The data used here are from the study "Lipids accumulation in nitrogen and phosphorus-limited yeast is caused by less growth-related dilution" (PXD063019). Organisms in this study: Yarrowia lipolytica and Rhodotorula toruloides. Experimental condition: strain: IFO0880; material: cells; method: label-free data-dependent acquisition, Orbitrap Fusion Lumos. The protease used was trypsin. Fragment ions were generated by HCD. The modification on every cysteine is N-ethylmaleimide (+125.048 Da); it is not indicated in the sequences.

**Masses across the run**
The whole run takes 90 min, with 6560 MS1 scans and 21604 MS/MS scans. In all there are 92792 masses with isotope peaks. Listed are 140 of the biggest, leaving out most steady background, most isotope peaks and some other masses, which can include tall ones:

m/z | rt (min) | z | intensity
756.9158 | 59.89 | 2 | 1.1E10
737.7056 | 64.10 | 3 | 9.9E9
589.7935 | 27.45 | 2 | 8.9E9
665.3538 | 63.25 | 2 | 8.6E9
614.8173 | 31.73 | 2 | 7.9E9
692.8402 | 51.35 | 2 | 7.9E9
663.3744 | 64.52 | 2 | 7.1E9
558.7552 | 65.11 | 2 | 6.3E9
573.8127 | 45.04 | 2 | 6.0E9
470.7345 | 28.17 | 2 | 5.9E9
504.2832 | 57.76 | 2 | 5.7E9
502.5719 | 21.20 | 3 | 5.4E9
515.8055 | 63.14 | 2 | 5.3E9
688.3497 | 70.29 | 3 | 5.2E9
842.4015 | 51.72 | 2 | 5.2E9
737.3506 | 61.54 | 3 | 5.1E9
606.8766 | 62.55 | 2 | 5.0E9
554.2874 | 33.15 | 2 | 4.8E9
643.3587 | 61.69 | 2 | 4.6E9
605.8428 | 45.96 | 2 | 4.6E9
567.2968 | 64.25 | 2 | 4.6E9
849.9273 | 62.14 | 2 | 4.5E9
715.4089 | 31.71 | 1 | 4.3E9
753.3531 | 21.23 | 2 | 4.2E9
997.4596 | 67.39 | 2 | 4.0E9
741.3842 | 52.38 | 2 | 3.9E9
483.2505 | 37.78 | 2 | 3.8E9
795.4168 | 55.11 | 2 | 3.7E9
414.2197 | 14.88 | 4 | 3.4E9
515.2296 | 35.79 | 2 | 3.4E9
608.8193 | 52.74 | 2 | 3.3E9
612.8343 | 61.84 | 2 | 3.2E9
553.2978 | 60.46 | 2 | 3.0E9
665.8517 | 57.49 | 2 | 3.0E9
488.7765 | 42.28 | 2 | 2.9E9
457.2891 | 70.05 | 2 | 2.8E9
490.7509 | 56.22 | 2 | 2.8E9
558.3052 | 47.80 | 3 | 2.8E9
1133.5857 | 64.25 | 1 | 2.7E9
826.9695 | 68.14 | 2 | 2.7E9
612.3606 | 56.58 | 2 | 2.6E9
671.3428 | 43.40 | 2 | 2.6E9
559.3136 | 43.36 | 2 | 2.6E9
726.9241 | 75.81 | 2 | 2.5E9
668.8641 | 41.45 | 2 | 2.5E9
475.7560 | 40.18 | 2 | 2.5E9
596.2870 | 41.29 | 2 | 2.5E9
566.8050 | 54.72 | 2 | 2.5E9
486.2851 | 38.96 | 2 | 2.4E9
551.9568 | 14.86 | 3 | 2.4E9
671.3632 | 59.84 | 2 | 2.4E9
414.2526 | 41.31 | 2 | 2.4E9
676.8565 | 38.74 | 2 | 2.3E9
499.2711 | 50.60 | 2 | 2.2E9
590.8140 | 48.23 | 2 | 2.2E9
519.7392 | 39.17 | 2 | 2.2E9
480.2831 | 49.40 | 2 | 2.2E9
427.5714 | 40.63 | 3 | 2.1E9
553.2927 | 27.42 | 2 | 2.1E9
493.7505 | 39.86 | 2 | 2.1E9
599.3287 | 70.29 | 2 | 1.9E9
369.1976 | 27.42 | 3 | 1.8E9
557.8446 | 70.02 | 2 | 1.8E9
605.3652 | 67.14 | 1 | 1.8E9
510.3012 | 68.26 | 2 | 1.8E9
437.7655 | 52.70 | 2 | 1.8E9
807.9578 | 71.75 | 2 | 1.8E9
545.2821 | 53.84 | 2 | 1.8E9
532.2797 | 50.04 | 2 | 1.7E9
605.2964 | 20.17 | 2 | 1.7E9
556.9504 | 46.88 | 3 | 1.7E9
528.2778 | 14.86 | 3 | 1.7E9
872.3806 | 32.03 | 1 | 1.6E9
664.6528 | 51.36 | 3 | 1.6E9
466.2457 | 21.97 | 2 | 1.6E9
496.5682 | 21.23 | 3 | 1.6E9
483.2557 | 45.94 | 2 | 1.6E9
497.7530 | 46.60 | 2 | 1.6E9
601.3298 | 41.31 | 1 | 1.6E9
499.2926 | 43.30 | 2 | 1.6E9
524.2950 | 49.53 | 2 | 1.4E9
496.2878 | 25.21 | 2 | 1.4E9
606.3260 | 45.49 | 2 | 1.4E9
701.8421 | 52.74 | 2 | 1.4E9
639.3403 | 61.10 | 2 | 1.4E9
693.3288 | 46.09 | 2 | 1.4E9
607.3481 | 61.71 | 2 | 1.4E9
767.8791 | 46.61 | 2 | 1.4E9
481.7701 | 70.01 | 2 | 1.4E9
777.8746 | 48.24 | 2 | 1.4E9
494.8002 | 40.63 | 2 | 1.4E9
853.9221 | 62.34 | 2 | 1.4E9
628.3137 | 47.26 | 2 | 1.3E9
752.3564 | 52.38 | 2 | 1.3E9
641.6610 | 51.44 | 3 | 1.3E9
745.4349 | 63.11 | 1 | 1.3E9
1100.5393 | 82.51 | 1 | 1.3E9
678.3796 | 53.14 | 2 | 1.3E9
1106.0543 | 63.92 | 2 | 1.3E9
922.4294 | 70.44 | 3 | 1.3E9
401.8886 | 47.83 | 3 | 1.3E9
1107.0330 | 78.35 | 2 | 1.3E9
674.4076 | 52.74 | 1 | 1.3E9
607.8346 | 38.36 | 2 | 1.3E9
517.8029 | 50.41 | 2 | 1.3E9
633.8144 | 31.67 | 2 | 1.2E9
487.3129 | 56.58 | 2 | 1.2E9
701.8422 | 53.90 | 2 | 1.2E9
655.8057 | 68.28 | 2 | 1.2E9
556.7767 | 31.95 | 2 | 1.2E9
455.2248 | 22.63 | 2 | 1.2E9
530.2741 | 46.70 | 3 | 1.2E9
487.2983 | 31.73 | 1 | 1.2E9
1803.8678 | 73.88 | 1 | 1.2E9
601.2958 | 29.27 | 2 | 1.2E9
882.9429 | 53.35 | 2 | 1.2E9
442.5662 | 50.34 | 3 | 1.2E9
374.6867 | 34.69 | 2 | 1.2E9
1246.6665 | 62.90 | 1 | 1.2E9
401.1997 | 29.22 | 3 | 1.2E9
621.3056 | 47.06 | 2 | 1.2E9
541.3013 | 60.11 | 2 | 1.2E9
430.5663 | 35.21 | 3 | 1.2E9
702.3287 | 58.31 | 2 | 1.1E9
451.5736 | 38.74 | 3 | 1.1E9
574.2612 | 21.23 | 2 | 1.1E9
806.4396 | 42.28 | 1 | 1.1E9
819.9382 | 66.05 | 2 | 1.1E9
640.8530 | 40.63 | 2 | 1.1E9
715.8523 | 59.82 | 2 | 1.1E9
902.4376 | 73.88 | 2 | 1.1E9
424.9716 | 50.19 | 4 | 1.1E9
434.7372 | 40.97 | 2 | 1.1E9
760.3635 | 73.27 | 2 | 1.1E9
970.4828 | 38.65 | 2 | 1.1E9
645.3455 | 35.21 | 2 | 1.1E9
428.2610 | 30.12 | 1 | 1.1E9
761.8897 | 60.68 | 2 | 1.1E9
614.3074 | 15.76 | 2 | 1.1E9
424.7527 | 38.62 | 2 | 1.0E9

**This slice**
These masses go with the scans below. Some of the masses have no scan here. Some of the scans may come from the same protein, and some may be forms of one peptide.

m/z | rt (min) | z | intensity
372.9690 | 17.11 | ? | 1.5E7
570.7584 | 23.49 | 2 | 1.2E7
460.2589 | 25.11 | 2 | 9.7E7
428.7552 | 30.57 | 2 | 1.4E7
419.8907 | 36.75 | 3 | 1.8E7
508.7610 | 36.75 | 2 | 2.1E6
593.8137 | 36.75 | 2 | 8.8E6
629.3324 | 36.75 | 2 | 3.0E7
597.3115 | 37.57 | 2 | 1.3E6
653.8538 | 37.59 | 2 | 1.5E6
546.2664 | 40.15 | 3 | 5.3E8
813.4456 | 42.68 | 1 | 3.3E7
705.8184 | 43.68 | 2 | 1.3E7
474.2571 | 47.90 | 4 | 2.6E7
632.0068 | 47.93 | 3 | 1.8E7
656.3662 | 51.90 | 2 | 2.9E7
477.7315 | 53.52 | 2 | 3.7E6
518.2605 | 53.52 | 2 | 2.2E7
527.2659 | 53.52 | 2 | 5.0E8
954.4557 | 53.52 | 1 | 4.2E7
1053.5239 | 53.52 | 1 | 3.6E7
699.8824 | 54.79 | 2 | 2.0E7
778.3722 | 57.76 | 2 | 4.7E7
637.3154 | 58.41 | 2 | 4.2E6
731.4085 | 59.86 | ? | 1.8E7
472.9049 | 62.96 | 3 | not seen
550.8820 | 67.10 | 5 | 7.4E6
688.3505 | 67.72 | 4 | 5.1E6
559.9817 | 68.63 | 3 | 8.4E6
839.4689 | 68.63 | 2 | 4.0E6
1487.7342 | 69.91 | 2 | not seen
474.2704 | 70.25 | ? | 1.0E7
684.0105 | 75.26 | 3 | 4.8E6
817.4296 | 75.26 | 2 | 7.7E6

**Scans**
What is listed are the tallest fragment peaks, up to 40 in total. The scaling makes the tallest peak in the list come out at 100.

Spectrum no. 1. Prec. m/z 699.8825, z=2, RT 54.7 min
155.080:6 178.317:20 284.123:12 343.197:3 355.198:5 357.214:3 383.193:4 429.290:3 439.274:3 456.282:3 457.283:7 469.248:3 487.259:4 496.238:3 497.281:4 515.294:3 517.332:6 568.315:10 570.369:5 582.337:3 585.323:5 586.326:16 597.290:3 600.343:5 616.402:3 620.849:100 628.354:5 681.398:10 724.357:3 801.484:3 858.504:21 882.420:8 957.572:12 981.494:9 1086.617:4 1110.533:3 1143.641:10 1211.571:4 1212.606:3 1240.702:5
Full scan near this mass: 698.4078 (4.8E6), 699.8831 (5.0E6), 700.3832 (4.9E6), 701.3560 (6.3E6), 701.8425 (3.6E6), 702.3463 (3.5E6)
Matched peaks:
- y13++, 620.85
- y9, 858.50
- int. PGE, 284.12
- y10, 957.57
- y12, 1143.64
- y5, 517.33
- int. PG, 155.08
- int. PGEV, 383.19
- y11, 1086.62
- y8, 801.48
- int. AVSV, 357.21
- y6, 616.40
Call: SAPGEVGNAVSVALK, 99%
Source protein: Xylose reductase (FGENESH: predicted gene_11.74, A0A0K3CLY8)

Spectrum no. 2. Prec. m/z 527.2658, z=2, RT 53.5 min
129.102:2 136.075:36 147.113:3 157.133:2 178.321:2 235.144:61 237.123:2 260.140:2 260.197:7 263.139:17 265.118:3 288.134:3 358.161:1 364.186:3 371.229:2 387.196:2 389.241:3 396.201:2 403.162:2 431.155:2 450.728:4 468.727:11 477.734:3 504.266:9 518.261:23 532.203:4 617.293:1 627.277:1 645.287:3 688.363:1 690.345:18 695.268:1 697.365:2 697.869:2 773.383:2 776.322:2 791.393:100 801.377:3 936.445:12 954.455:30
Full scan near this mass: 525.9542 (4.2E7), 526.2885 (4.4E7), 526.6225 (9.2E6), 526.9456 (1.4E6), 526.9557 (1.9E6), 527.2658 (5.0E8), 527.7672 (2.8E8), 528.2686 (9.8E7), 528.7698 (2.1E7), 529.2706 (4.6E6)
Matched peaks:
- y6, 791.39
- a2, 235.14
- Y immonium, 136.08
- y7, 954.46
- parent-H2O++, 518.26
- y5, 690.35
- b2, 263.14
- y7-H2O, 936.45
- y7-H2O++, 468.73
- y4, 504.27
- y2, 260.20
- int. TWDE, 532.20
- int. TW, 288.13
- y1, 147.11
- y3, 389.24
- y7++, 477.73
- int. YT, 265.12
- b3, 364.19
- int. TWD, 403.16
- y6++, 396.20
- y3-H2O, 371.23
- y6-H2O, 773.38
- y6-H2O++, 387.20
- b6-H2O, 776.32
- int. TW-CO, 260.14
- y1-H2O, 129.10
- int. YT-CO, 237.12
- int. WDE, 431.16
- int. DEL, 358.16
Call: VYTWDELK, 99%
Source protein: RHTO0S02e04566g1_1 (FGENESH: predicted gene_8.355, A0A061AGE6)

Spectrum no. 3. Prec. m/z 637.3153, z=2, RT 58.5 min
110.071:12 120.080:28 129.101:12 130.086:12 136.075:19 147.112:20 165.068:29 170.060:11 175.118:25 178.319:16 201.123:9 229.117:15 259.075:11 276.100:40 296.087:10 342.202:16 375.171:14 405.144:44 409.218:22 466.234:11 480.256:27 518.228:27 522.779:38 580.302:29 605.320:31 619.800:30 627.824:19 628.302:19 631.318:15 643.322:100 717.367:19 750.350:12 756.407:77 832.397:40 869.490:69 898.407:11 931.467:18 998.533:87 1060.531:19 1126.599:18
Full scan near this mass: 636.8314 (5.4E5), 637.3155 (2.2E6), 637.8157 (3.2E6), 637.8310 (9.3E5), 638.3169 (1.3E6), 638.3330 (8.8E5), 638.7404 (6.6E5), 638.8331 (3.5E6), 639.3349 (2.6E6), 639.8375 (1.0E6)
Matched peaks:
- y5, 643.32
- y8, 998.53
- y6, 756.41
- y7, 869.49
- b3, 405.14
- b2, 276.10
- parent-CH4SO++, 605.32
- F immonium, 120.08
- y4, 480.26
- b4, 518.23
- y1, 175.12
- y3, 409.22
- Y immonium, 136.08
- y9, 1126.60
- b5, 631.32
- b2-NH3, 259.08
Call: M(ox)QELIYASFR, 99%
Source protein: Vacuolar protein sorting-associated protein (AAT19DRAFT_12350, A0A2T0AFZ5)

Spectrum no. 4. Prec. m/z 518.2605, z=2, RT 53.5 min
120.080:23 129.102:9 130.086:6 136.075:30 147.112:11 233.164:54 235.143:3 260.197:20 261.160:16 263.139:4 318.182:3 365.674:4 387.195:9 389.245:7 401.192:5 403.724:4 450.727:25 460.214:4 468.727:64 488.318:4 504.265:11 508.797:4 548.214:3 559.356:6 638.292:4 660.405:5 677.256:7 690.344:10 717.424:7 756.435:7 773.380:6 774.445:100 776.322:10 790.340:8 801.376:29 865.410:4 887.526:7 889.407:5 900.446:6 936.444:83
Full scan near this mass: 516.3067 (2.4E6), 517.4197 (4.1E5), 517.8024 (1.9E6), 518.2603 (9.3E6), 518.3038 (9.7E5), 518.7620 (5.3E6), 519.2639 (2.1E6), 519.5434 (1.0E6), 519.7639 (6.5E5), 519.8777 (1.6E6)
Compared with scan 2, this peptide measures about 18.01 Da lighter. Recurring here: that scan's b2, y1, y2, y4 and y5. Moved by the same mass, divided by the ion's charge: that scan's y6 to 773.38, y6++ to 387.20, y7 to 936.44, y7++ to 468.73.
Matched peaks:
- y7, 936.44
- y7++, 468.73
- Y immonium, 136.08
- y2, 260.20
- y1, 147.11
- y4, 504.27
- y5, 690.34
- b6, 776.32
- y6++, 387.20
- y1-H2O, 129.10
- y6, 773.38
- y1-NH3, 130.09
- b7, 889.41
- y7-NH3++, 460.21
- b2, 263.14
- a2, 235.14
- int. YT(-h2o)WD, 548.21
- a3, 318.18
Call: VYT(-h2o)WDELK, 90%
Source protein: RHTO0S02e04566g1_1 (FGENESH: predicted gene_8.355, A0A061AGE6)

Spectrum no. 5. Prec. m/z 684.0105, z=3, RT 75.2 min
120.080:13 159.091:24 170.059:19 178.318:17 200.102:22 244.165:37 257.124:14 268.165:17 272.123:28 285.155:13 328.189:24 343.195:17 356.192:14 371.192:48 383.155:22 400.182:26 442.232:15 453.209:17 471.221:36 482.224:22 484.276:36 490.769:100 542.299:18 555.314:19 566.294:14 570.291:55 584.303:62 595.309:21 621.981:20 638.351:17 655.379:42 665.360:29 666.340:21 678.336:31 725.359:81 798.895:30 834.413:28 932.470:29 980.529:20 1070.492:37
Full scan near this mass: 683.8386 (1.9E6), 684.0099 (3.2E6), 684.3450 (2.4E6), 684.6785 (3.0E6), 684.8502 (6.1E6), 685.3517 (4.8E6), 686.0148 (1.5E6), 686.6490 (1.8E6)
Matched peaks:
- y8++, 490.77
- y13++, 725.36
- b10, 1070.49
- y2, 244.17
- parent-NH3+++, 678.34
- y14++, 798.90
- y17++, 932.47
- y15++, 834.41
- W immonium, 159.09
- y17+++, 621.98
- y8, 980.53
- int. PVA, 268.17
- int. QNL, 356.19
- F immonium, 120.08
Call: WPVAFPAEGDPHQNLFPK, 90%
Source protein: Xylose reductase (FGENESH: predicted gene_11.74, A0A0K3CLY8)

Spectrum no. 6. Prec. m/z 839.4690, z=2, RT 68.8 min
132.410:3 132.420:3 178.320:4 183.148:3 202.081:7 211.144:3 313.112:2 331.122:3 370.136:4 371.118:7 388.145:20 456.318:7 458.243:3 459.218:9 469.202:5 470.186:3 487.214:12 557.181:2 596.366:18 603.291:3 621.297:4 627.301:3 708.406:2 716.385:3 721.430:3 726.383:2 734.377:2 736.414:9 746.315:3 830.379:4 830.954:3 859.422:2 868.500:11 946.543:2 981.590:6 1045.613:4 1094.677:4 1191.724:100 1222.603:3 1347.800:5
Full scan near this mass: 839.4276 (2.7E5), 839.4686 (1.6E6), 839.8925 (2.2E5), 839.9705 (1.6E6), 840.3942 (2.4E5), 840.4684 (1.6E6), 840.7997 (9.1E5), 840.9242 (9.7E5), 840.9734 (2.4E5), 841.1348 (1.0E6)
Matched peaks:
- y10, 1191.72
- b4, 388.15
- y10++, 596.37
- b5, 487.21
- y7, 868.50
- a5, 459.22
- int. PLLFQH, 736.41
- b2, 202.08
- b4-NH3, 371.12
- y4, 456.32
- y8, 981.59
- b5-H2O, 469.20
- y12, 1347.80
- b4-H2O, 370.14
- y9, 1094.68
- b11, 1222.60
- b11-NH3++, 603.29
- b3, 331.12
- y6, 721.43
- int. PL-CO, 183.15
- b5-NH3, 470.19
- parent-NH3++, 830.95
- int. PL, 211.14
- b3-H2O, 313.11
Call: NSEGVPLLFQHPIVK, 99%
Source protein: Xylose reductase (FGENESH: predicted gene_11.74, A0A0K3CLY8)

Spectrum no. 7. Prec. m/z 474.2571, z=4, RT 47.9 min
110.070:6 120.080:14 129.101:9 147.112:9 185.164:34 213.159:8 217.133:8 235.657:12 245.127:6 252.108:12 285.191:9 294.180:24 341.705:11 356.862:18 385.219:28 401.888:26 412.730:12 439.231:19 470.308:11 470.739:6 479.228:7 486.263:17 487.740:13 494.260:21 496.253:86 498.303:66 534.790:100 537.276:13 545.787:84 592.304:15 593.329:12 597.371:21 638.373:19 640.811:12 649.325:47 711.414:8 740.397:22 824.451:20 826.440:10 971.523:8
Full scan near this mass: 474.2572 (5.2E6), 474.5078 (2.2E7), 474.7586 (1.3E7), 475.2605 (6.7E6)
Matched peaks:
- y8++, 534.79
- b4, 498.30
- y10++, 649.33
- int. IV-CO, 185.16
- b3, 385.22
- b5, 597.37
- y6, 824.45
- y5, 638.37
- y8+++, 356.86
- y7++, 486.26
- y9++, 592.30
- F immonium, 120.08
- y10-NH3++, 640.81
- y6++, 412.73
- a4, 470.31
- b7, 826.44
- y1, 147.11
- y1-H2O, 129.10
- int. IV, 213.16
- int. PF-CO, 217.13
- b6, 711.41
- y7, 971.52
- int. PF, 245.13
- H immonium, 110.07
Call: IRDIVNDPFWHRPTK, 99%
Source protein: Uncharacterized protein (FGENESH: predicted gene_4.153, A0A0K3CH52)

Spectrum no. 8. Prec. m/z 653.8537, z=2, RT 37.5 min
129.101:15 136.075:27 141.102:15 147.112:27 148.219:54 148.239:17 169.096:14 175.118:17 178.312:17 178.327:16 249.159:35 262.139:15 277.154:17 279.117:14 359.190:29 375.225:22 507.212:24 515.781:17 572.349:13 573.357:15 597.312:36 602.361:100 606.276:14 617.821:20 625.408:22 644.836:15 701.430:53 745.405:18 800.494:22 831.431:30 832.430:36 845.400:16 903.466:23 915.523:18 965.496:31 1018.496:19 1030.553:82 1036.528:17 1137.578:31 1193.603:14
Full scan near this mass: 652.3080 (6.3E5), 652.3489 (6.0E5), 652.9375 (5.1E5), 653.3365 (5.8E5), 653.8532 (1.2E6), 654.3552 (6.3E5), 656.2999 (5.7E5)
Matched peaks:
- y5, 602.36
- y9, 1030.55
- y6, 701.43
- y10++, 597.31
- a2, 249.16
- Y immonium, 136.08
- b4, 507.21
- y7, 800.49
- y8, 915.52
- y1, 175.12
- y9++, 515.78
- b2, 277.15
- b5, 606.28
- y10, 1193.60
Call: LYDDVVPKTTR, 99%
Source protein: Peptidyl-prolyl cis-trans isomerase (Rt10032_c02g0744, A0A511K8Q7)

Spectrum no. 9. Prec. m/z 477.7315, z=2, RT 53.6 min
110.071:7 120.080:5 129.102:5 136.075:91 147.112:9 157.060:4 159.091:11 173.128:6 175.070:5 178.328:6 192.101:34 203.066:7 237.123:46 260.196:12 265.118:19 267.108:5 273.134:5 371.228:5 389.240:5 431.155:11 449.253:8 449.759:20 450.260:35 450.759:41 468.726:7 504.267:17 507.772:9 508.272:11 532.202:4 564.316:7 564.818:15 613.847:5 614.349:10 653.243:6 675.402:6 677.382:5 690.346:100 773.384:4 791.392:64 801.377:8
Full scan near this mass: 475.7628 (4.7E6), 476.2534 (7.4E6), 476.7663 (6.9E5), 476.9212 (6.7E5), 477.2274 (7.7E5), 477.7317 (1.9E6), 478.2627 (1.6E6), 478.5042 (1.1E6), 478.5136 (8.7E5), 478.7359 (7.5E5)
Relative to scan 2, the neutral mass is about 99.07 Da lighter. The two peak together, so the shorter may have broken off the longer in the ion source. Shared peaks include scan 2's y1, y2, y3, y4, y5 and y6. Shifted by that mass: that scan's b3 to 265.12 (b2 here).
Matched peaks:
- y5, 690.35
- Y immonium, 136.08
- y6, 791.39
- a2, 237.12
- b2, 265.12
- y4, 504.27
- y2, 260.20
- int. WDE, 431.16
- W immonium, 159.09
- y1, 147.11
- parent-H2O++, 468.73
- y1-H2O, 129.10
- y3, 389.24
- y3-H2O, 371.23
- y6-H2O, 773.38
- int. TWDE, 532.20
Call: YTWDELK, 99%
Source protein: RHTO0S02e04566g1_1 (FGENESH: predicted gene_8.355, A0A061AGE6)

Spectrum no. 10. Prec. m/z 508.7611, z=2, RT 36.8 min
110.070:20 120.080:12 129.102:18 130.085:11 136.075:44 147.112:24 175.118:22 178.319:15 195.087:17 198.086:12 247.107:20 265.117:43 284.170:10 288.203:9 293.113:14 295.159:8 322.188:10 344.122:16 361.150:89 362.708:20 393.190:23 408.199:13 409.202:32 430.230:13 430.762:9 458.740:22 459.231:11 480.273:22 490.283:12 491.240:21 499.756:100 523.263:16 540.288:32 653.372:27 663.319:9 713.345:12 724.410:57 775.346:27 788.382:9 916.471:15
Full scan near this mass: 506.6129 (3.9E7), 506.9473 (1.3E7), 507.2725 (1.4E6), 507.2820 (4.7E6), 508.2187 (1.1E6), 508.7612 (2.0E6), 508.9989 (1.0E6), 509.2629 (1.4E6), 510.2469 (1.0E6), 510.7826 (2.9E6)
Matched peaks:
- parent-H2O++, 499.76
- y6, 724.41
- Y immonium, 136.08
- a2, 265.12
- y4, 540.29
- y5, 653.37
- y1, 147.11
- H immonium, 110.07
- y6++, 362.71
- y1-H2O, 129.10
- y4-NH3, 523.26
- b2, 293.11
- y1-NH3, 130.09
- y2, 284.17
Call: EYALQQHK, 99%
Source protein: Vacuolar protein sorting-associated protein (AAT19DRAFT_12350, A0A2T0AFZ5)

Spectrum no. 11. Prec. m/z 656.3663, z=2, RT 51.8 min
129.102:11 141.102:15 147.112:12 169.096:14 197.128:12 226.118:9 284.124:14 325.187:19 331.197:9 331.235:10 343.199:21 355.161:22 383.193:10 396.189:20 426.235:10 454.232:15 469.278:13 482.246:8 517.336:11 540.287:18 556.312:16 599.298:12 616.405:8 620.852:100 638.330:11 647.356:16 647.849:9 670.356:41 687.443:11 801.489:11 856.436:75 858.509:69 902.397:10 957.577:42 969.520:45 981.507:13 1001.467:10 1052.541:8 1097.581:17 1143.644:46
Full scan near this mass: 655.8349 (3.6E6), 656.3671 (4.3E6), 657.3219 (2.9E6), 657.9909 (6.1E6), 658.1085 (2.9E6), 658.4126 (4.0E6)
Compared with scan 1, this peptide measures about 87.03 Da lighter. The peaks in common include that scan's y5, y6, y8, y9, y10, y12 and y13++.
Matched peaks:
- y13++, 620.85
- y9, 858.51
- y12, 1143.64
- y10, 957.58
- b4, 355.16
- parent-H2O++, 647.36
- b5, 454.23
- a2, 141.10
- b2, 169.10
- int. PGE, 284.12
- b11, 981.51
- y1, 147.11
- y1-H2O, 129.10
- y5, 517.34
- y7, 687.44
- y8, 801.49
- int. PGEV, 383.19
- a5, 426.24
- y3, 331.24
- parent-NH3++, 647.85
- b3, 226.12
- b12, 1052.54
- y6, 616.41
Call: APGEVGNAVSVALK, 99%
Source protein: Xylose reductase (FGENESH: predicted gene_11.74, A0A0K3CLY8)

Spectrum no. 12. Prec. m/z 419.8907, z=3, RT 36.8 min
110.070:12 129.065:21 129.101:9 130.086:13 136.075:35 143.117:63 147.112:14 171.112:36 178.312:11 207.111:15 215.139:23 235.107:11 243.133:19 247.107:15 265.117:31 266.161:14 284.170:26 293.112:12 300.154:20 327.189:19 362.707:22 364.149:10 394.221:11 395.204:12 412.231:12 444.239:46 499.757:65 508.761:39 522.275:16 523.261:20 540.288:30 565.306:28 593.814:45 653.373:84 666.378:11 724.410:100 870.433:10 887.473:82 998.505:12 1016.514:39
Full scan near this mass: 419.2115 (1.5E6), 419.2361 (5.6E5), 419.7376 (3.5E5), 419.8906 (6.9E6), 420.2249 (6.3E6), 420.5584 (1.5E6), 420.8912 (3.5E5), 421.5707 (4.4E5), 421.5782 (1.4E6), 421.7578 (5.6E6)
Relative to scan 10, the neutral mass is about 241.14 Da heavier. The two peak together, so the shorter may have broken off the longer in the ion source. The peaks in common include scan 10's y1, y2, y4, y5, y6 and y6++.
Matched peaks:
- y6, 724.41
- y5, 653.37
- y7, 887.47
- y8-H2O++, 499.76
- int. GL-CO, 143.12
- y7++, 444.24
- y10++, 593.81
- y8, 1016.51
- y8++, 508.76
- int. GL, 171.11
- Y immonium, 136.08
- int. EY-CO, 265.12
- y4, 540.29
- y9++, 565.31
- y2, 284.17
- int. LE-CO, 215.14
- y6++, 362.71
- b2, 129.07
- int. GLE, 300.15
- y4-NH3, 523.26
- int. LE, 243.13
- y5++, 327.19
- y4-H2O, 522.28
- int. YA-CO, 207.11
- y2-H2O, 266.16
- y1, 147.11
- y1-NH3, 130.09
- int. EY, 293.11
- y8-H2O, 998.51
- y3-NH3, 395.20
- y3, 412.23
- H immonium, 110.07
- int. YA, 235.11
- y3-H2O, 394.22
- int. EYA, 364.15
- y1-H2O, 129.10
Call: AGLEYALQQHK, 99%
Source protein: Vacuolar protein sorting-associated protein (AAT19DRAFT_12350, A0A2T0AFZ5)

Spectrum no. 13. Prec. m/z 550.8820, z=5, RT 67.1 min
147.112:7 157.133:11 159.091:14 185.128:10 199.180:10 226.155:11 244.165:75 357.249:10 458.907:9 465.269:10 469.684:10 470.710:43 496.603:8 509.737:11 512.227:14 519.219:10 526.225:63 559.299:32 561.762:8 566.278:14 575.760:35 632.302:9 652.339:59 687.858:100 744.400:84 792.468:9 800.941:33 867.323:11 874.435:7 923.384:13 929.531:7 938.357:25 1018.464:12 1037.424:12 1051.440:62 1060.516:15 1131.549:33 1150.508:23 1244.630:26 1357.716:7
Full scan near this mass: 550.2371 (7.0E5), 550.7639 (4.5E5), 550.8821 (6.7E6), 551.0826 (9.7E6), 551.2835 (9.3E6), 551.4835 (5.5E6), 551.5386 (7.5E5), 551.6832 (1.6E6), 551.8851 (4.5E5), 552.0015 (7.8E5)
Matched peaks:
- y13++, 687.86
- y14++, 744.40
- y2, 244.17
- b11++, 526.23
- b11, 1051.44
- y12++, 652.34
- b12++, 575.76
- y15++, 800.94
- y11++, 559.30
- b12, 1150.51
- W immonium, 159.09
- b10, 923.38
- a2, 157.13
- y2-H2O, 226.16
- b2, 185.13
- y3, 357.25
- y9++, 465.27
- y8, 792.47
- y13+++, 458.91
- b13++, 632.30
- y14+++, 496.60
- y9, 929.53
- y1, 147.11
Call: IAEN(deam)HGADGGQVLIAWGMHGGHAIIPK, 80%
Source protein: Xylose reductase (FGENESH: predicted gene_11.74, A0A0K3CLY8), if the peptide is right

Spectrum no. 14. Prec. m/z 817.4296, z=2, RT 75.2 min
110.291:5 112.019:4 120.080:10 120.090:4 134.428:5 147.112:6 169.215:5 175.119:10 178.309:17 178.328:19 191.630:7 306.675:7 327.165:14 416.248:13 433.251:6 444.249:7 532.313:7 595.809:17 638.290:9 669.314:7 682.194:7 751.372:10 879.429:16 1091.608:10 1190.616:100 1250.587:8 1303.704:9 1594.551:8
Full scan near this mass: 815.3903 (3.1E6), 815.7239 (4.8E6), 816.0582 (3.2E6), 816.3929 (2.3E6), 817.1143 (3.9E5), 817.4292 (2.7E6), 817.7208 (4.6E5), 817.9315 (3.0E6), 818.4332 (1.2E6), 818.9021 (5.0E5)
Matched peaks:
- y10, 1190.62
- y10++, 595.81
- y7, 879.43
- a5, 416.25
- F immonium, 120.08
- y6, 751.37
- y1, 175.12
- y11, 1303.70
- y5, 638.29
- b5, 444.25
Call: VSGSLPTLQLNFSDR, 90%
Source protein: Vacuolar protein sorting-associated protein (AAT19DRAFT_12350, A0A2T0AFZ5)

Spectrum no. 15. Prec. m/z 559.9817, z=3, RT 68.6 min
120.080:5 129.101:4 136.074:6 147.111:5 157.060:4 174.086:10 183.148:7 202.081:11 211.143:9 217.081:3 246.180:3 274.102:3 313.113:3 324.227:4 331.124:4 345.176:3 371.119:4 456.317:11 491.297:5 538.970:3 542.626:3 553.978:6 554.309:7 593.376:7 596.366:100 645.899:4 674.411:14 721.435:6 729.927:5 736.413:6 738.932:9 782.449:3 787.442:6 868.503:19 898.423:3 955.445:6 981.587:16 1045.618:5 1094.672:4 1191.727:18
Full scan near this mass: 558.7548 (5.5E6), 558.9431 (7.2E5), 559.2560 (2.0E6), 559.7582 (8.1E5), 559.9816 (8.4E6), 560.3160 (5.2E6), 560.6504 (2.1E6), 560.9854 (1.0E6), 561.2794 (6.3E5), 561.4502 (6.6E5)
The same neutral mass as scan 6, at another charge and at about the same time. Shared peaks include scan 6's b3, y4, y6, y7, y8, y9, y10 and y10++.
Matched peaks:
- y10++, 596.37
- y7, 868.50
- y10, 1191.73
- y8, 981.59
- y12++, 674.41
- b2, 202.08
- y4, 456.32
- a2, 174.09
- y13++, 738.93
- int. PL, 211.14
- y5, 593.38
- parent-NH3+++, 554.31
- int. PL-CO, 183.15
- y6, 721.44
- int. PLLFQH, 736.41
- parent-H2O+++, 553.98
- F immonium, 120.08
- y1, 147.11
- y13-H2O++, 729.93
- y8++, 491.30
- int. PLL, 324.23
- y11++, 645.90
- y9, 1094.67
- y1-H2O, 129.10
- b3, 331.12
- b4-NH3, 371.12
- int. SEG, 274.10
- y2, 246.18
- y14++, 782.45
- b3-H2O, 313.11
- int. SE, 217.08
Call: NSEGVPLLFQHPIVK, 99%
Source protein: Xylose reductase (FGENESH: predicted gene_11.74, A0A0K3CLY8)

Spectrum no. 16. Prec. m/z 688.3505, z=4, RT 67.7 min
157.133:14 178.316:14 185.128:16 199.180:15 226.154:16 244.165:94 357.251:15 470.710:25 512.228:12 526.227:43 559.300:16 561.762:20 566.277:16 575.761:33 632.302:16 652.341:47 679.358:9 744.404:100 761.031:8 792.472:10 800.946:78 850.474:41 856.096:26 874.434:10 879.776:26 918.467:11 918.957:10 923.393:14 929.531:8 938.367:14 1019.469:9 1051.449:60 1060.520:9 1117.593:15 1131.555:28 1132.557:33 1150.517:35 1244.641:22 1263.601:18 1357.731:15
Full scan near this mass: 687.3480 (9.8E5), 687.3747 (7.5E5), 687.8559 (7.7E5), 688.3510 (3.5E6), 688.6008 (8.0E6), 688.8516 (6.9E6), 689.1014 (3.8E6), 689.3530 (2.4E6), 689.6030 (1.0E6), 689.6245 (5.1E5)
Matched peaks:
- y14++, 744.40
- y2, 244.17
- y15++, 800.95
- b11, 1051.45
- y12++, 652.34
- b11++, 526.23
- y16++, 850.47
- b12, 1150.52
- b12++, 575.76
- y25+++, 856.10
- y26+++, 879.78
- b13, 1263.60
- y11++, 559.30
- b13++, 632.30
- b2, 185.13
- y2-H2O, 226.15
- y3, 357.25
- y11, 1117.59
- a2, 157.13
- b10, 923.39
- y8, 792.47
- y13-NH3++, 679.36
- y9, 929.53
- b23+++, 761.03
Call: IAEN(deam)HGADGGQVLIAWGMHGGHAIIPK, 80% or IAENHGADGGQ(deam)VLIAWGMHGGHAIIPK, 5%
Positional isomers that this scan does not fully resolve.
Source protein: Xylose reductase (FGENESH: predicted gene_11.74, A0A0K3CLY8)

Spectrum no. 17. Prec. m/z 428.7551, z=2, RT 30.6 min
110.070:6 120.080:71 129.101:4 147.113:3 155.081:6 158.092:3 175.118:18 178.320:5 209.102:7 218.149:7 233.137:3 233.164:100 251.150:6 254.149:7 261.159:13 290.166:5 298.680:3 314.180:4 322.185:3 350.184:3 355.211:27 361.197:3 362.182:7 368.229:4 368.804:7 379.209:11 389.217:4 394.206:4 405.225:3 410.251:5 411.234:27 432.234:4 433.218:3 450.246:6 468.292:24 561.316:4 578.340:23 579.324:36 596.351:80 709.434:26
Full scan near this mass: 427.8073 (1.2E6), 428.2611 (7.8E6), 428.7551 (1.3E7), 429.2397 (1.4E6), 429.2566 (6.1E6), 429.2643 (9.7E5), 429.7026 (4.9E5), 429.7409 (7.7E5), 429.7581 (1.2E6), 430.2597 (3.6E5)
Matched peaks:
- a2, 233.16
- y5, 596.35
- F immonium, 120.08
- y5-NH3, 579.32
- y3, 355.21
- y6, 709.43
- y4, 468.29
- b2, 261.16
- int. QLH, 379.21
- y2, 218.15
- int. HA, 209.10
- int. LH, 251.15
- int. QLHA, 450.25
- H immonium, 110.07
- y5-NH3++, 290.17
- b3, 389.22
- y1-H2O, 129.10
- y1, 147.11
- int. LHA, 322.19
- y5++, 298.68
Call: FIQLHAK, 99%
Source protein: RHTO0S02e03136g1_1 (RHTO0S_02e03136g, A0A061AP85)

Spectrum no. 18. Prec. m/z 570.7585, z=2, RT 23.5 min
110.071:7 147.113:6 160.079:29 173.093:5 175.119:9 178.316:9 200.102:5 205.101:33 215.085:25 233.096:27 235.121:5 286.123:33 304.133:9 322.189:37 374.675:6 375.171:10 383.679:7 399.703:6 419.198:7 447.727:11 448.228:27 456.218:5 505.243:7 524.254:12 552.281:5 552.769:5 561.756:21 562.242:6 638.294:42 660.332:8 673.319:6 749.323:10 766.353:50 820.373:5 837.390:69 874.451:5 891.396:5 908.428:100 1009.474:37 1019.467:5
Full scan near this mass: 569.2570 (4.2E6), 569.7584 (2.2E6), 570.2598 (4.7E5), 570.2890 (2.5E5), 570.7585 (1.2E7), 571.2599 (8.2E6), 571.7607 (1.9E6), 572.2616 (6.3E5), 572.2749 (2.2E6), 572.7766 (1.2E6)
Matched peaks:
- y8, 908.43
- y7, 837.39
- y6, 766.35
- y5, 638.29
- y2, 322.19
- y9, 1009.47
- b3-H2O, 286.12
- a2, 205.10
- b2, 233.10
- b2-H2O, 215.09
- parent-H2O++, 561.76
- y4, 524.25
- y6-NH3, 749.32
- b4, 375.17
- y1, 175.12
- b3, 304.13
- y9++, 505.24
- y7++, 419.20
- y6++, 383.68
- y6-H2O++, 374.68
- parent-NH3++, 562.24
- int. TA, 173.09
- int. AQ, 200.10
- y8-NH3, 891.40
- y7-NH3, 820.37
Call: MTAAQNSDFR, 99%
Source protein: Vacuolar protein sorting-associated protein (AAT19DRAFT_12350, A0A2T0AFZ5)

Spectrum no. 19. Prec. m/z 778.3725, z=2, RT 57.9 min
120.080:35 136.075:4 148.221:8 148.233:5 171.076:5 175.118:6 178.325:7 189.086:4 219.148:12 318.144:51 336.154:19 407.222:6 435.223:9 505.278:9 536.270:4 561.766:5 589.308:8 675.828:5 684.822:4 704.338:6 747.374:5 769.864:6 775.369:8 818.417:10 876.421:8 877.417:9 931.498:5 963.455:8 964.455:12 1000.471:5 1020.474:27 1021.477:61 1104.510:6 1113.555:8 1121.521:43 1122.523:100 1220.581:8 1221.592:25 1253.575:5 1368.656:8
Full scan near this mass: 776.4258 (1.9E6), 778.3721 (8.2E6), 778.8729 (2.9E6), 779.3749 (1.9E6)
Matched peaks:
- b3-H2O, 318.14
- y10, 1121.52
- F immonium, 120.08
- y9, 1020.47
- b3, 336.15
- b4, 435.22
- y8, 963.46
- y4, 589.31
- y7, 876.42
- y11, 1220.58
- y6, 775.37
- parent-NH3++, 769.86
- y5, 704.34
- y1, 175.12
- y12-NH3++, 675.83
- b2-H2O, 171.08
- b5, 536.27
- b2, 189.09
Call: STFVTGSTADEWVR, 99%
Source protein: Serine-threonine kinase receptor-associated protein (FGENESH: predicted gene_7.399, A0A0K3CGQ7)

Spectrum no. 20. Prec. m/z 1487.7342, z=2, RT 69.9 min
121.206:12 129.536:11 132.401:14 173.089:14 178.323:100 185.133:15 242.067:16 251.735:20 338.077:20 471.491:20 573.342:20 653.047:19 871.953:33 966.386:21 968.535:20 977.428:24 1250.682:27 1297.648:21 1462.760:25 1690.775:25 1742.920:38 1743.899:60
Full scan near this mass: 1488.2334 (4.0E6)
Matched peaks:
- y17, 1742.92
- y17++, 871.95
- y12, 1250.68
- b10, 977.43
- y5, 573.34
Call: TADLSSDSLSPASPPSPNPDAPSPLPSTLR, 60%
Source protein: Serine-threonine kinase receptor-associated protein (FGENESH: predicted gene_7.399, A0A0K3CGQ7), if the peptide is right

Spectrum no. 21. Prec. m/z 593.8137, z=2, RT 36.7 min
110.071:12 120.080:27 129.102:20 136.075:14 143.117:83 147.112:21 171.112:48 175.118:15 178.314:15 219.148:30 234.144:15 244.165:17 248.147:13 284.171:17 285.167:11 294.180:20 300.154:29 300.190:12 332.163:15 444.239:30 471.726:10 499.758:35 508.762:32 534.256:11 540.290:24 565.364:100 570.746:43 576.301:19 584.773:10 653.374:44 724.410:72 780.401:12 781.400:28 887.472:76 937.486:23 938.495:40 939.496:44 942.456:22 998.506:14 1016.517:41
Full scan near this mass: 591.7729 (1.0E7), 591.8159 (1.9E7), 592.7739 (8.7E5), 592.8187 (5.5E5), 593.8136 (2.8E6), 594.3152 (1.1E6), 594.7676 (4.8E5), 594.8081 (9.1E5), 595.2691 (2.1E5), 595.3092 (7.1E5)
Compared with scan 12, the neutral mass is about 71.04 Da lighter. The two peak together, so the shorter may have broken off the longer in the ion source. Shared peaks include scan 12's y2, y4, y5, y6, y7, y7++, y8 and y8++.
Matched peaks:
- a2, 143.12
- y7, 887.47
- y6, 724.41
- b2, 171.11
- y5, 653.37
- y8, 1016.52
- y8-H2O++, 499.76
- y8++, 508.76
- y7++, 444.24
- b3, 300.15
- y4, 540.29
- y1, 147.11
- y1-H2O, 129.10
- y2, 284.17
- Y immonium, 136.08
- y8-H2O, 998.51
- H immonium, 110.07
- b5, 534.26
Call: GLEYALQQHK, 99%
Source protein: Vacuolar protein sorting-associated protein (AAT19DRAFT_12350, A0A2T0AFZ5)

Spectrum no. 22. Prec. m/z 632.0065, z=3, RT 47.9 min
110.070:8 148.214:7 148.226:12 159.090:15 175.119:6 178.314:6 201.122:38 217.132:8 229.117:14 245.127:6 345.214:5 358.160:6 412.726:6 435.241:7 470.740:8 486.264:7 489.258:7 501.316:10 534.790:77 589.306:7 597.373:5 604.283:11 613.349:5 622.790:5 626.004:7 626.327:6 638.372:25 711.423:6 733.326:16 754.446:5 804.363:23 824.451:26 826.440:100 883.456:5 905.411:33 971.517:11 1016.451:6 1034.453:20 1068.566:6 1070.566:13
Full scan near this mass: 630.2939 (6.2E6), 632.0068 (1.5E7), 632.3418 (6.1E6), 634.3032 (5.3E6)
The same neutral mass as scan 7, at another charge and at about the same time. Recurring here: that scan's b6, b7, y5, y6, y6++, y7, y7++ and y8++.
Matched peaks:
- b7, 826.44
- y8++, 534.79
- int. DI-CO, 201.12
- y6, 824.45
- y5, 638.37
- W immonium, 159.09
- int. DI, 229.12
- b9, 1070.57
- y7, 971.52
- y4, 501.32
- H immonium, 110.07
- int. PF-CO, 217.13
- parent-H2O+++, 626.00
- y7++, 486.26
- y6++, 412.73
- int. PF, 245.13
- parent-NH3+++, 626.33
- y8, 1068.57
- b6, 711.42
- y3, 345.21
- b5, 597.37
Call: IRDIVNDPFWHRPTK, 99%
Source protein: Uncharacterized protein (FGENESH: predicted gene_4.153, A0A0K3CH52)

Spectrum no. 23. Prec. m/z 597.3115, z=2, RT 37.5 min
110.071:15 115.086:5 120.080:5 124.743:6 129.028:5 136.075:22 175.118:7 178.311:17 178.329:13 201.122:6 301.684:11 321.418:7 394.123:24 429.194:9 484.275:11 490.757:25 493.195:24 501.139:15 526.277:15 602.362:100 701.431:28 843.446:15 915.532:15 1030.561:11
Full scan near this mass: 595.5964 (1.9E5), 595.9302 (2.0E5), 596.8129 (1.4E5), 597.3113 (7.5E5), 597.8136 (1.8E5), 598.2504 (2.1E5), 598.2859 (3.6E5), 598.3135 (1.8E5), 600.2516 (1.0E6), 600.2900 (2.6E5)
Compared with scan 8, this peptide measures about 113.08 Da lighter. The two peak together, so the shorter may have broken off the longer in the ion source. Recurring here: scan 8's y1, y5, y6, y8 and y9. Moved by the same mass: that scan's b4 to 394.12 (b3 here), b5 to 493.20 (b4 here).
Matched peaks:
- y5, 602.36
- y6, 701.43
- b3, 394.12
- b4, 493.20
- Y immonium, 136.08
- y8, 915.53
- y5++, 301.68
- y9, 1030.56
- y1, 175.12
Call: YDDVVPKTTR, 99%
Source protein: Peptidyl-prolyl cis-trans isomerase (Rt10032_c02g0744, A0A511K8Q7)

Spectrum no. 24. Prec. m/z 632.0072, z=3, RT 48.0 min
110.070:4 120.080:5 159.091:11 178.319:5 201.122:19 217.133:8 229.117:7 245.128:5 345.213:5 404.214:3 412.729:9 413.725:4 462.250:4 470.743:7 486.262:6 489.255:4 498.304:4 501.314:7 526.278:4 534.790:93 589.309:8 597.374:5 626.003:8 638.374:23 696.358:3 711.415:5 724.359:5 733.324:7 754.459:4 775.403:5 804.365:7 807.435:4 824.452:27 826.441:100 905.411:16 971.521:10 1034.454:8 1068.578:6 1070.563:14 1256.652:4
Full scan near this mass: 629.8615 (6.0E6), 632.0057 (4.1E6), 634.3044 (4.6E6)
Same neutral mass as scan 7, at another charge and at about the same time. The peaks in common include scan 7's b6, b7, y5, y6, y6++, y7, y7++ and y8++.
Matched peaks:
- b7, 826.44
- y8++, 534.79
- y6, 824.45
- y5, 638.37
- int. DI-CO, 201.12
- b9, 1070.56
- W immonium, 159.09
- y7, 971.52
- y6++, 412.73
- int. PF-CO, 217.13
- parent-H2O+++, 626.00
- int. DI, 229.12
- y4, 501.31
- y7++, 486.26
- y8, 1068.58
- b12++, 775.40
- y3, 345.21
- b6, 711.42
- int. PF, 245.13
- b5, 597.37
- F immonium, 120.08
- H immonium, 110.07
- b7++, 413.73
- b8++, 462.25
- y8-NH3++, 526.28
- b4, 498.30
- b10, 1256.65
- y6-NH3++, 404.21
Call: IRDIVNDPFWHRPTK, 99%
Source protein: Uncharacterized protein (FGENESH: predicted gene_4.153, A0A0K3CH52)

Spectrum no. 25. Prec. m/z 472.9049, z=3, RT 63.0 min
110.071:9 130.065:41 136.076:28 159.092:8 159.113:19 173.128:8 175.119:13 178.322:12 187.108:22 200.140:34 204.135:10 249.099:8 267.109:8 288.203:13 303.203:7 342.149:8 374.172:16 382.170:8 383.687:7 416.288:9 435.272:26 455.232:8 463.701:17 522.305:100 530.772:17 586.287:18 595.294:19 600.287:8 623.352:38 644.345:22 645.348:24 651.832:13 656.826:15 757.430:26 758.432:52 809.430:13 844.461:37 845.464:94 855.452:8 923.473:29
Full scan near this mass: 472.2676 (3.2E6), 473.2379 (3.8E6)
Matched peaks:
- y4, 522.31
- y5, 623.35
- a2, 200.14
- y7, 923.47
- y3, 435.27
- y9++, 595.29
- y9-H2O++, 586.29
- y8++, 530.77
- y10++, 651.83
- y1, 175.12
- y6, 809.43
- y2, 288.20
- H immonium, 110.07
- W immonium, 159.09
- int. EH, 267.11
- int. EH-H2O, 249.10
Call: NLEHNWTSFLR, 99%
Source protein: Vacuolar protein sorting-associated protein (AAT19DRAFT_12350, A0A2T0AFZ5)

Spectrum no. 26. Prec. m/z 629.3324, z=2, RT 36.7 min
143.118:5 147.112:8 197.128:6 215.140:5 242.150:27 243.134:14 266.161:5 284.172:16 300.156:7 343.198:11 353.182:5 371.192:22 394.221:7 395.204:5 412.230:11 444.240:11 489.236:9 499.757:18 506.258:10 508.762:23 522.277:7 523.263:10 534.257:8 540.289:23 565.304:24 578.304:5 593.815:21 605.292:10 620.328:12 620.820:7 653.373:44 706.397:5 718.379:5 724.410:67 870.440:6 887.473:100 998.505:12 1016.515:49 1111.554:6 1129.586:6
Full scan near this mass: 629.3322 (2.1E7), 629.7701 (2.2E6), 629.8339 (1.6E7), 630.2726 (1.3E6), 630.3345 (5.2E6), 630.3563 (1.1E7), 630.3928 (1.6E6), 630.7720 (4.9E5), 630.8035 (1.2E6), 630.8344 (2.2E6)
The same neutral mass as scan 12, in a different charge state and at about the same time. The peaks in common include that scan's y5, y6, y7, y7++, y8, y8++, y9++ and y10++.
Matched peaks:
- y7, 887.47
- y6, 724.41
- y8, 1016.52
- y5, 653.37
- b3, 242.15
- y9++, 565.30
- y8++, 508.76
- y4, 540.29
- b4, 371.19
- y10++, 593.82
- y8-H2O++, 499.76
- y2, 284.17
- int. LE, 243.13
- y8-H2O, 998.51
- parent-H2O++, 620.33
- a4, 343.20
- y7++, 444.24
- y3, 412.23
- b6, 605.29
- a5, 506.26
- y4-NH3, 523.26
- b5, 534.26
- y1, 147.11
- int. GLE, 300.16
- parent-NH3++, 620.82
- y3-H2O, 394.22
- y4-H2O, 522.28
- y7-NH3, 870.44
- b10, 1111.55
- b4-H2O, 353.18
- b7, 718.38
- y2-H2O, 266.16
- y3-NH3, 395.20
- int. LE-CO, 215.14
Call: AGLEYALQQHK, 99%
Source protein: Vacuolar protein sorting-associated protein (AAT19DRAFT_12350, A0A2T0AFZ5)

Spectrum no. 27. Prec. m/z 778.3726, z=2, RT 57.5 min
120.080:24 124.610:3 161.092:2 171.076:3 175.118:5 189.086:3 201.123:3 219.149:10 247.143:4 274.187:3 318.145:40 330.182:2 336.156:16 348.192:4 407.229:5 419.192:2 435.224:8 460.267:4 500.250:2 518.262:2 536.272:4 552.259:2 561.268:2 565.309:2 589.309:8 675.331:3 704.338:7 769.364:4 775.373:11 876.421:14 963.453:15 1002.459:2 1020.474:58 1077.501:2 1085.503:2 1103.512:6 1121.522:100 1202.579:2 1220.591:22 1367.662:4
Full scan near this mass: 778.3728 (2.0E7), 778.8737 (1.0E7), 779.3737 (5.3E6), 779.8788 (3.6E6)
The same precursor as scan 19 and at about the same time. The peaks in common include that scan's y4, y5, y6, y7, y8, y9, y10 and y11.
Matched peaks:
- y10, 1121.52
- y9, 1020.47
- b3-H2O, 318.15
- F immonium, 120.08
- y11, 1220.59
- b3, 336.16
- y8, 963.45
- y7, 876.42
- y6, 775.37
- int. FV-CO, 219.15
- b4, 435.22
- y4, 589.31
- y5, 704.34
- y10-H2O, 1103.51
- a4, 407.23
- y1, 175.12
- parent-H2O++, 769.36
- y12, 1367.66
- int. FV, 247.14
- y3, 460.27
- b5, 536.27
- int. TFV, 348.19
- y12-H2O++, 675.33
- b2, 189.09
- b2-H2O, 171.08
- y2, 274.19
- int. VT, 201.12
- y9-H2O, 1002.46
- y10++, 561.27
- b5-H2O, 518.26
- y11-H2O, 1202.58
- y10-H2O++, 552.26
- a2, 161.09
- int. TFV-H2O, 330.18
Call: STFVTGSTADEWVR, 99%
Source protein: Serine-threonine kinase receptor-associated protein (FGENESH: predicted gene_7.399, A0A0K3CGQ7)

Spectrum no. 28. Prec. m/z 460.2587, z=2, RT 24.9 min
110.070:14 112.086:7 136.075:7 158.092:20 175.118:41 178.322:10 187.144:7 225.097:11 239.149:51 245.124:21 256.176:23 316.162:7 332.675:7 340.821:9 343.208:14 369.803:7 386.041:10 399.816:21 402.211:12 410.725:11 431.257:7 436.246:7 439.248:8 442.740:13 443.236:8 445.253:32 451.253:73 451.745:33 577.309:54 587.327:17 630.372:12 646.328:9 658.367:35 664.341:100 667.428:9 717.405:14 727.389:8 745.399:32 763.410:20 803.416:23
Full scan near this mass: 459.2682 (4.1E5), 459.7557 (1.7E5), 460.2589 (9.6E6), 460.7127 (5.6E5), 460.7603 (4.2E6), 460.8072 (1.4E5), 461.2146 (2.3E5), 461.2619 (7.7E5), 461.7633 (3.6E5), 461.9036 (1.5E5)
Matched peaks:
- y6, 664.34
- parent-H2O++, 451.25
- y5, 577.31
- b2-NH3, 239.15
- y1, 175.12
- b6, 658.37
- parent-NH3++, 451.75
- b7, 745.40
- b2, 256.18
- y7-NH3, 803.42
- y2-NH3, 245.12
- y1-NH3, 158.09
- b5, 587.33
- a7, 717.41
- b3, 343.21
- a6, 630.37
- y7-NH3++, 402.21
- y7++, 410.73
- y6-H2O, 646.33
- b7-H2O, 727.39
- y3-NH3, 316.16
- y6++, 332.68
- R-NH3 immonium, 112.09
Call: VRSPFASR, 99%
Source protein: Uncharacterized protein (FGENESH: predicted gene_4.153, A0A0K3CH52)

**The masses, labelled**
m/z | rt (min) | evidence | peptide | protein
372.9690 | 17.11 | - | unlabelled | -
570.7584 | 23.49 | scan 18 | MTAAQNSDFR | Vacuolar protein sorting-associated protein (A0A2T0AFZ5)
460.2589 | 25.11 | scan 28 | VRSPFASR | Uncharacterized protein (A0A0K3CH52)
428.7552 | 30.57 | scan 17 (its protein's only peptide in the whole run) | FIQLHAK | RHTO0S02e03136g1_1 (A0A061AP85) (rests on one peptide)
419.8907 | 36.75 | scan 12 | AGLEYALQQHK | Vacuolar protein sorting-associated protein (A0A2T0AFZ5)
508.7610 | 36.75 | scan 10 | EYALQQHK | Vacuolar protein sorting-associated protein (A0A2T0AFZ5)
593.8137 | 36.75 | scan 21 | GLEYALQQHK | Vacuolar protein sorting-associated protein (A0A2T0AFZ5)
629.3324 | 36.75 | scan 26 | AGLEYALQQHK | Vacuolar protein sorting-associated protein (A0A2T0AFZ5)
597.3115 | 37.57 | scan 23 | YDDVVPKTTR | Peptidyl-prolyl cis-trans isomerase (A0A511K8Q7)
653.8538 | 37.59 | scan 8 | LYDDVVPKTTR | Peptidyl-prolyl cis-trans isomerase (A0A511K8Q7)
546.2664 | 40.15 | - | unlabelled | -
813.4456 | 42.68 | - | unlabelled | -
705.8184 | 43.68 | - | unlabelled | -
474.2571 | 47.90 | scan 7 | IRDIVNDPFWHRPTK | Uncharacterized protein (A0A0K3CH52)
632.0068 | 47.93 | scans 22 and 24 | IRDIVNDPFWHRPTK | Uncharacterized protein (A0A0K3CH52)
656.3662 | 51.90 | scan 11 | APGEVGNAVSVALK | Xylose reductase (A0A0K3CLY8)
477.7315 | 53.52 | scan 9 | YTWDELK | RHTO0S02e04566g1_1 (A0A061AGE6)
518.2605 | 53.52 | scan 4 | VYT(-h2o)WDELK | RHTO0S02e04566g1_1 (A0A061AGE6)
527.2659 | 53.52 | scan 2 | VYTWDELK | RHTO0S02e04566g1_1 (A0A061AGE6)
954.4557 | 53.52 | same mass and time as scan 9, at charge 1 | YTWDELK | RHTO0S02e04566g1_1 (A0A061AGE6)
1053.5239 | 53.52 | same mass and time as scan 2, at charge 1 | VYTWDELK | RHTO0S02e04566g1_1 (A0A061AGE6)
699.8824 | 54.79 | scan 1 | SAPGEVGNAVSVALK | Xylose reductase (A0A0K3CLY8)
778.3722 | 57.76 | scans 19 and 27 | STFVTGSTADEWVR | Serine-threonine kinase receptor-associated protein (A0A0K3CGQ7)
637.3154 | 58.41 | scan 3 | M(ox)QELIYASFR | Vacuolar protein sorting-associated protein (A0A2T0AFZ5)
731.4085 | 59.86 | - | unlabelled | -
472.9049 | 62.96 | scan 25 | NLEHNWTSFLR | Vacuolar protein sorting-associated protein (A0A2T0AFZ5)
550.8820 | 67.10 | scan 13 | IAEN(deam)HGADGGQVLIAWGMHGGHAIIPK (uncertain) | Xylose reductase (A0A0K3CLY8), if the peptide is right
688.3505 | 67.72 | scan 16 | IAEN(deam)HGADGGQVLIAWGMHGGHAIIPK (site uncertain) | Xylose reductase (A0A0K3CLY8)
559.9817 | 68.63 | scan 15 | NSEGVPLLFQHPIVK | Xylose reductase (A0A0K3CLY8)
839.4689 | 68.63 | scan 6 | NSEGVPLLFQHPIVK | Xylose reductase (A0A0K3CLY8)
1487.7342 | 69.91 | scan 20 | TADLSSDSLSPASPPSPNPDAPSPLPSTLR (uncertain) | Serine-threonine kinase receptor-associated protein (A0A0K3CGQ7), if the peptide is right
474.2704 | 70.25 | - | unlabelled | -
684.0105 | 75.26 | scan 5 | WPVAFPAEGDPHQNLFPK | Xylose reductase (A0A0K3CLY8)
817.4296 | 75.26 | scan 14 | VSGSLPTLQLNFSDR | Vacuolar protein sorting-associated protein (A0A2T0AFZ5)

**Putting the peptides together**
- Scans 1, 5, 6, 11, 15 and 16: 5 peptides of Xylose reductase (FGENESH: predicted gene_11.74, A0A0K3CLY8). These scans cover residues 27-41, 112-129, 219-233 and 235-261 of its 326 residues. Scan 13 may belong here too.
- Scans 2, 4 and 9: 2 peptides of RHTO0S02e04566g1_1 (FGENESH: predicted gene_8.355, A0A061AGE6). These scans cover residues 6-13 of its 134 residues.
- Scans 3, 10, 12, 14, 18, 21, 25 and 26: 7 peptides of Vacuolar protein sorting-associated protein (AAT19DRAFT_12350, A0A2T0AFZ5). These scans cover residues 694-704, 841-855, 1017-1026, 2191-2201 and 2667-2676 of its 3211 residues.
- Scans 7, 22, 24 and 28: 2 peptides of Uncharacterized protein (FGENESH: predicted gene_4.153, A0A0K3CH52). These scans cover residues 132-146 and 188-195 of its 236 residues.
- Scans 8 and 23: 2 peptides of Peptidyl-prolyl cis-trans isomerase (Rt10032_c02g0744, A0A511K8Q7). These scans cover residues 36-46 of its 177 residues.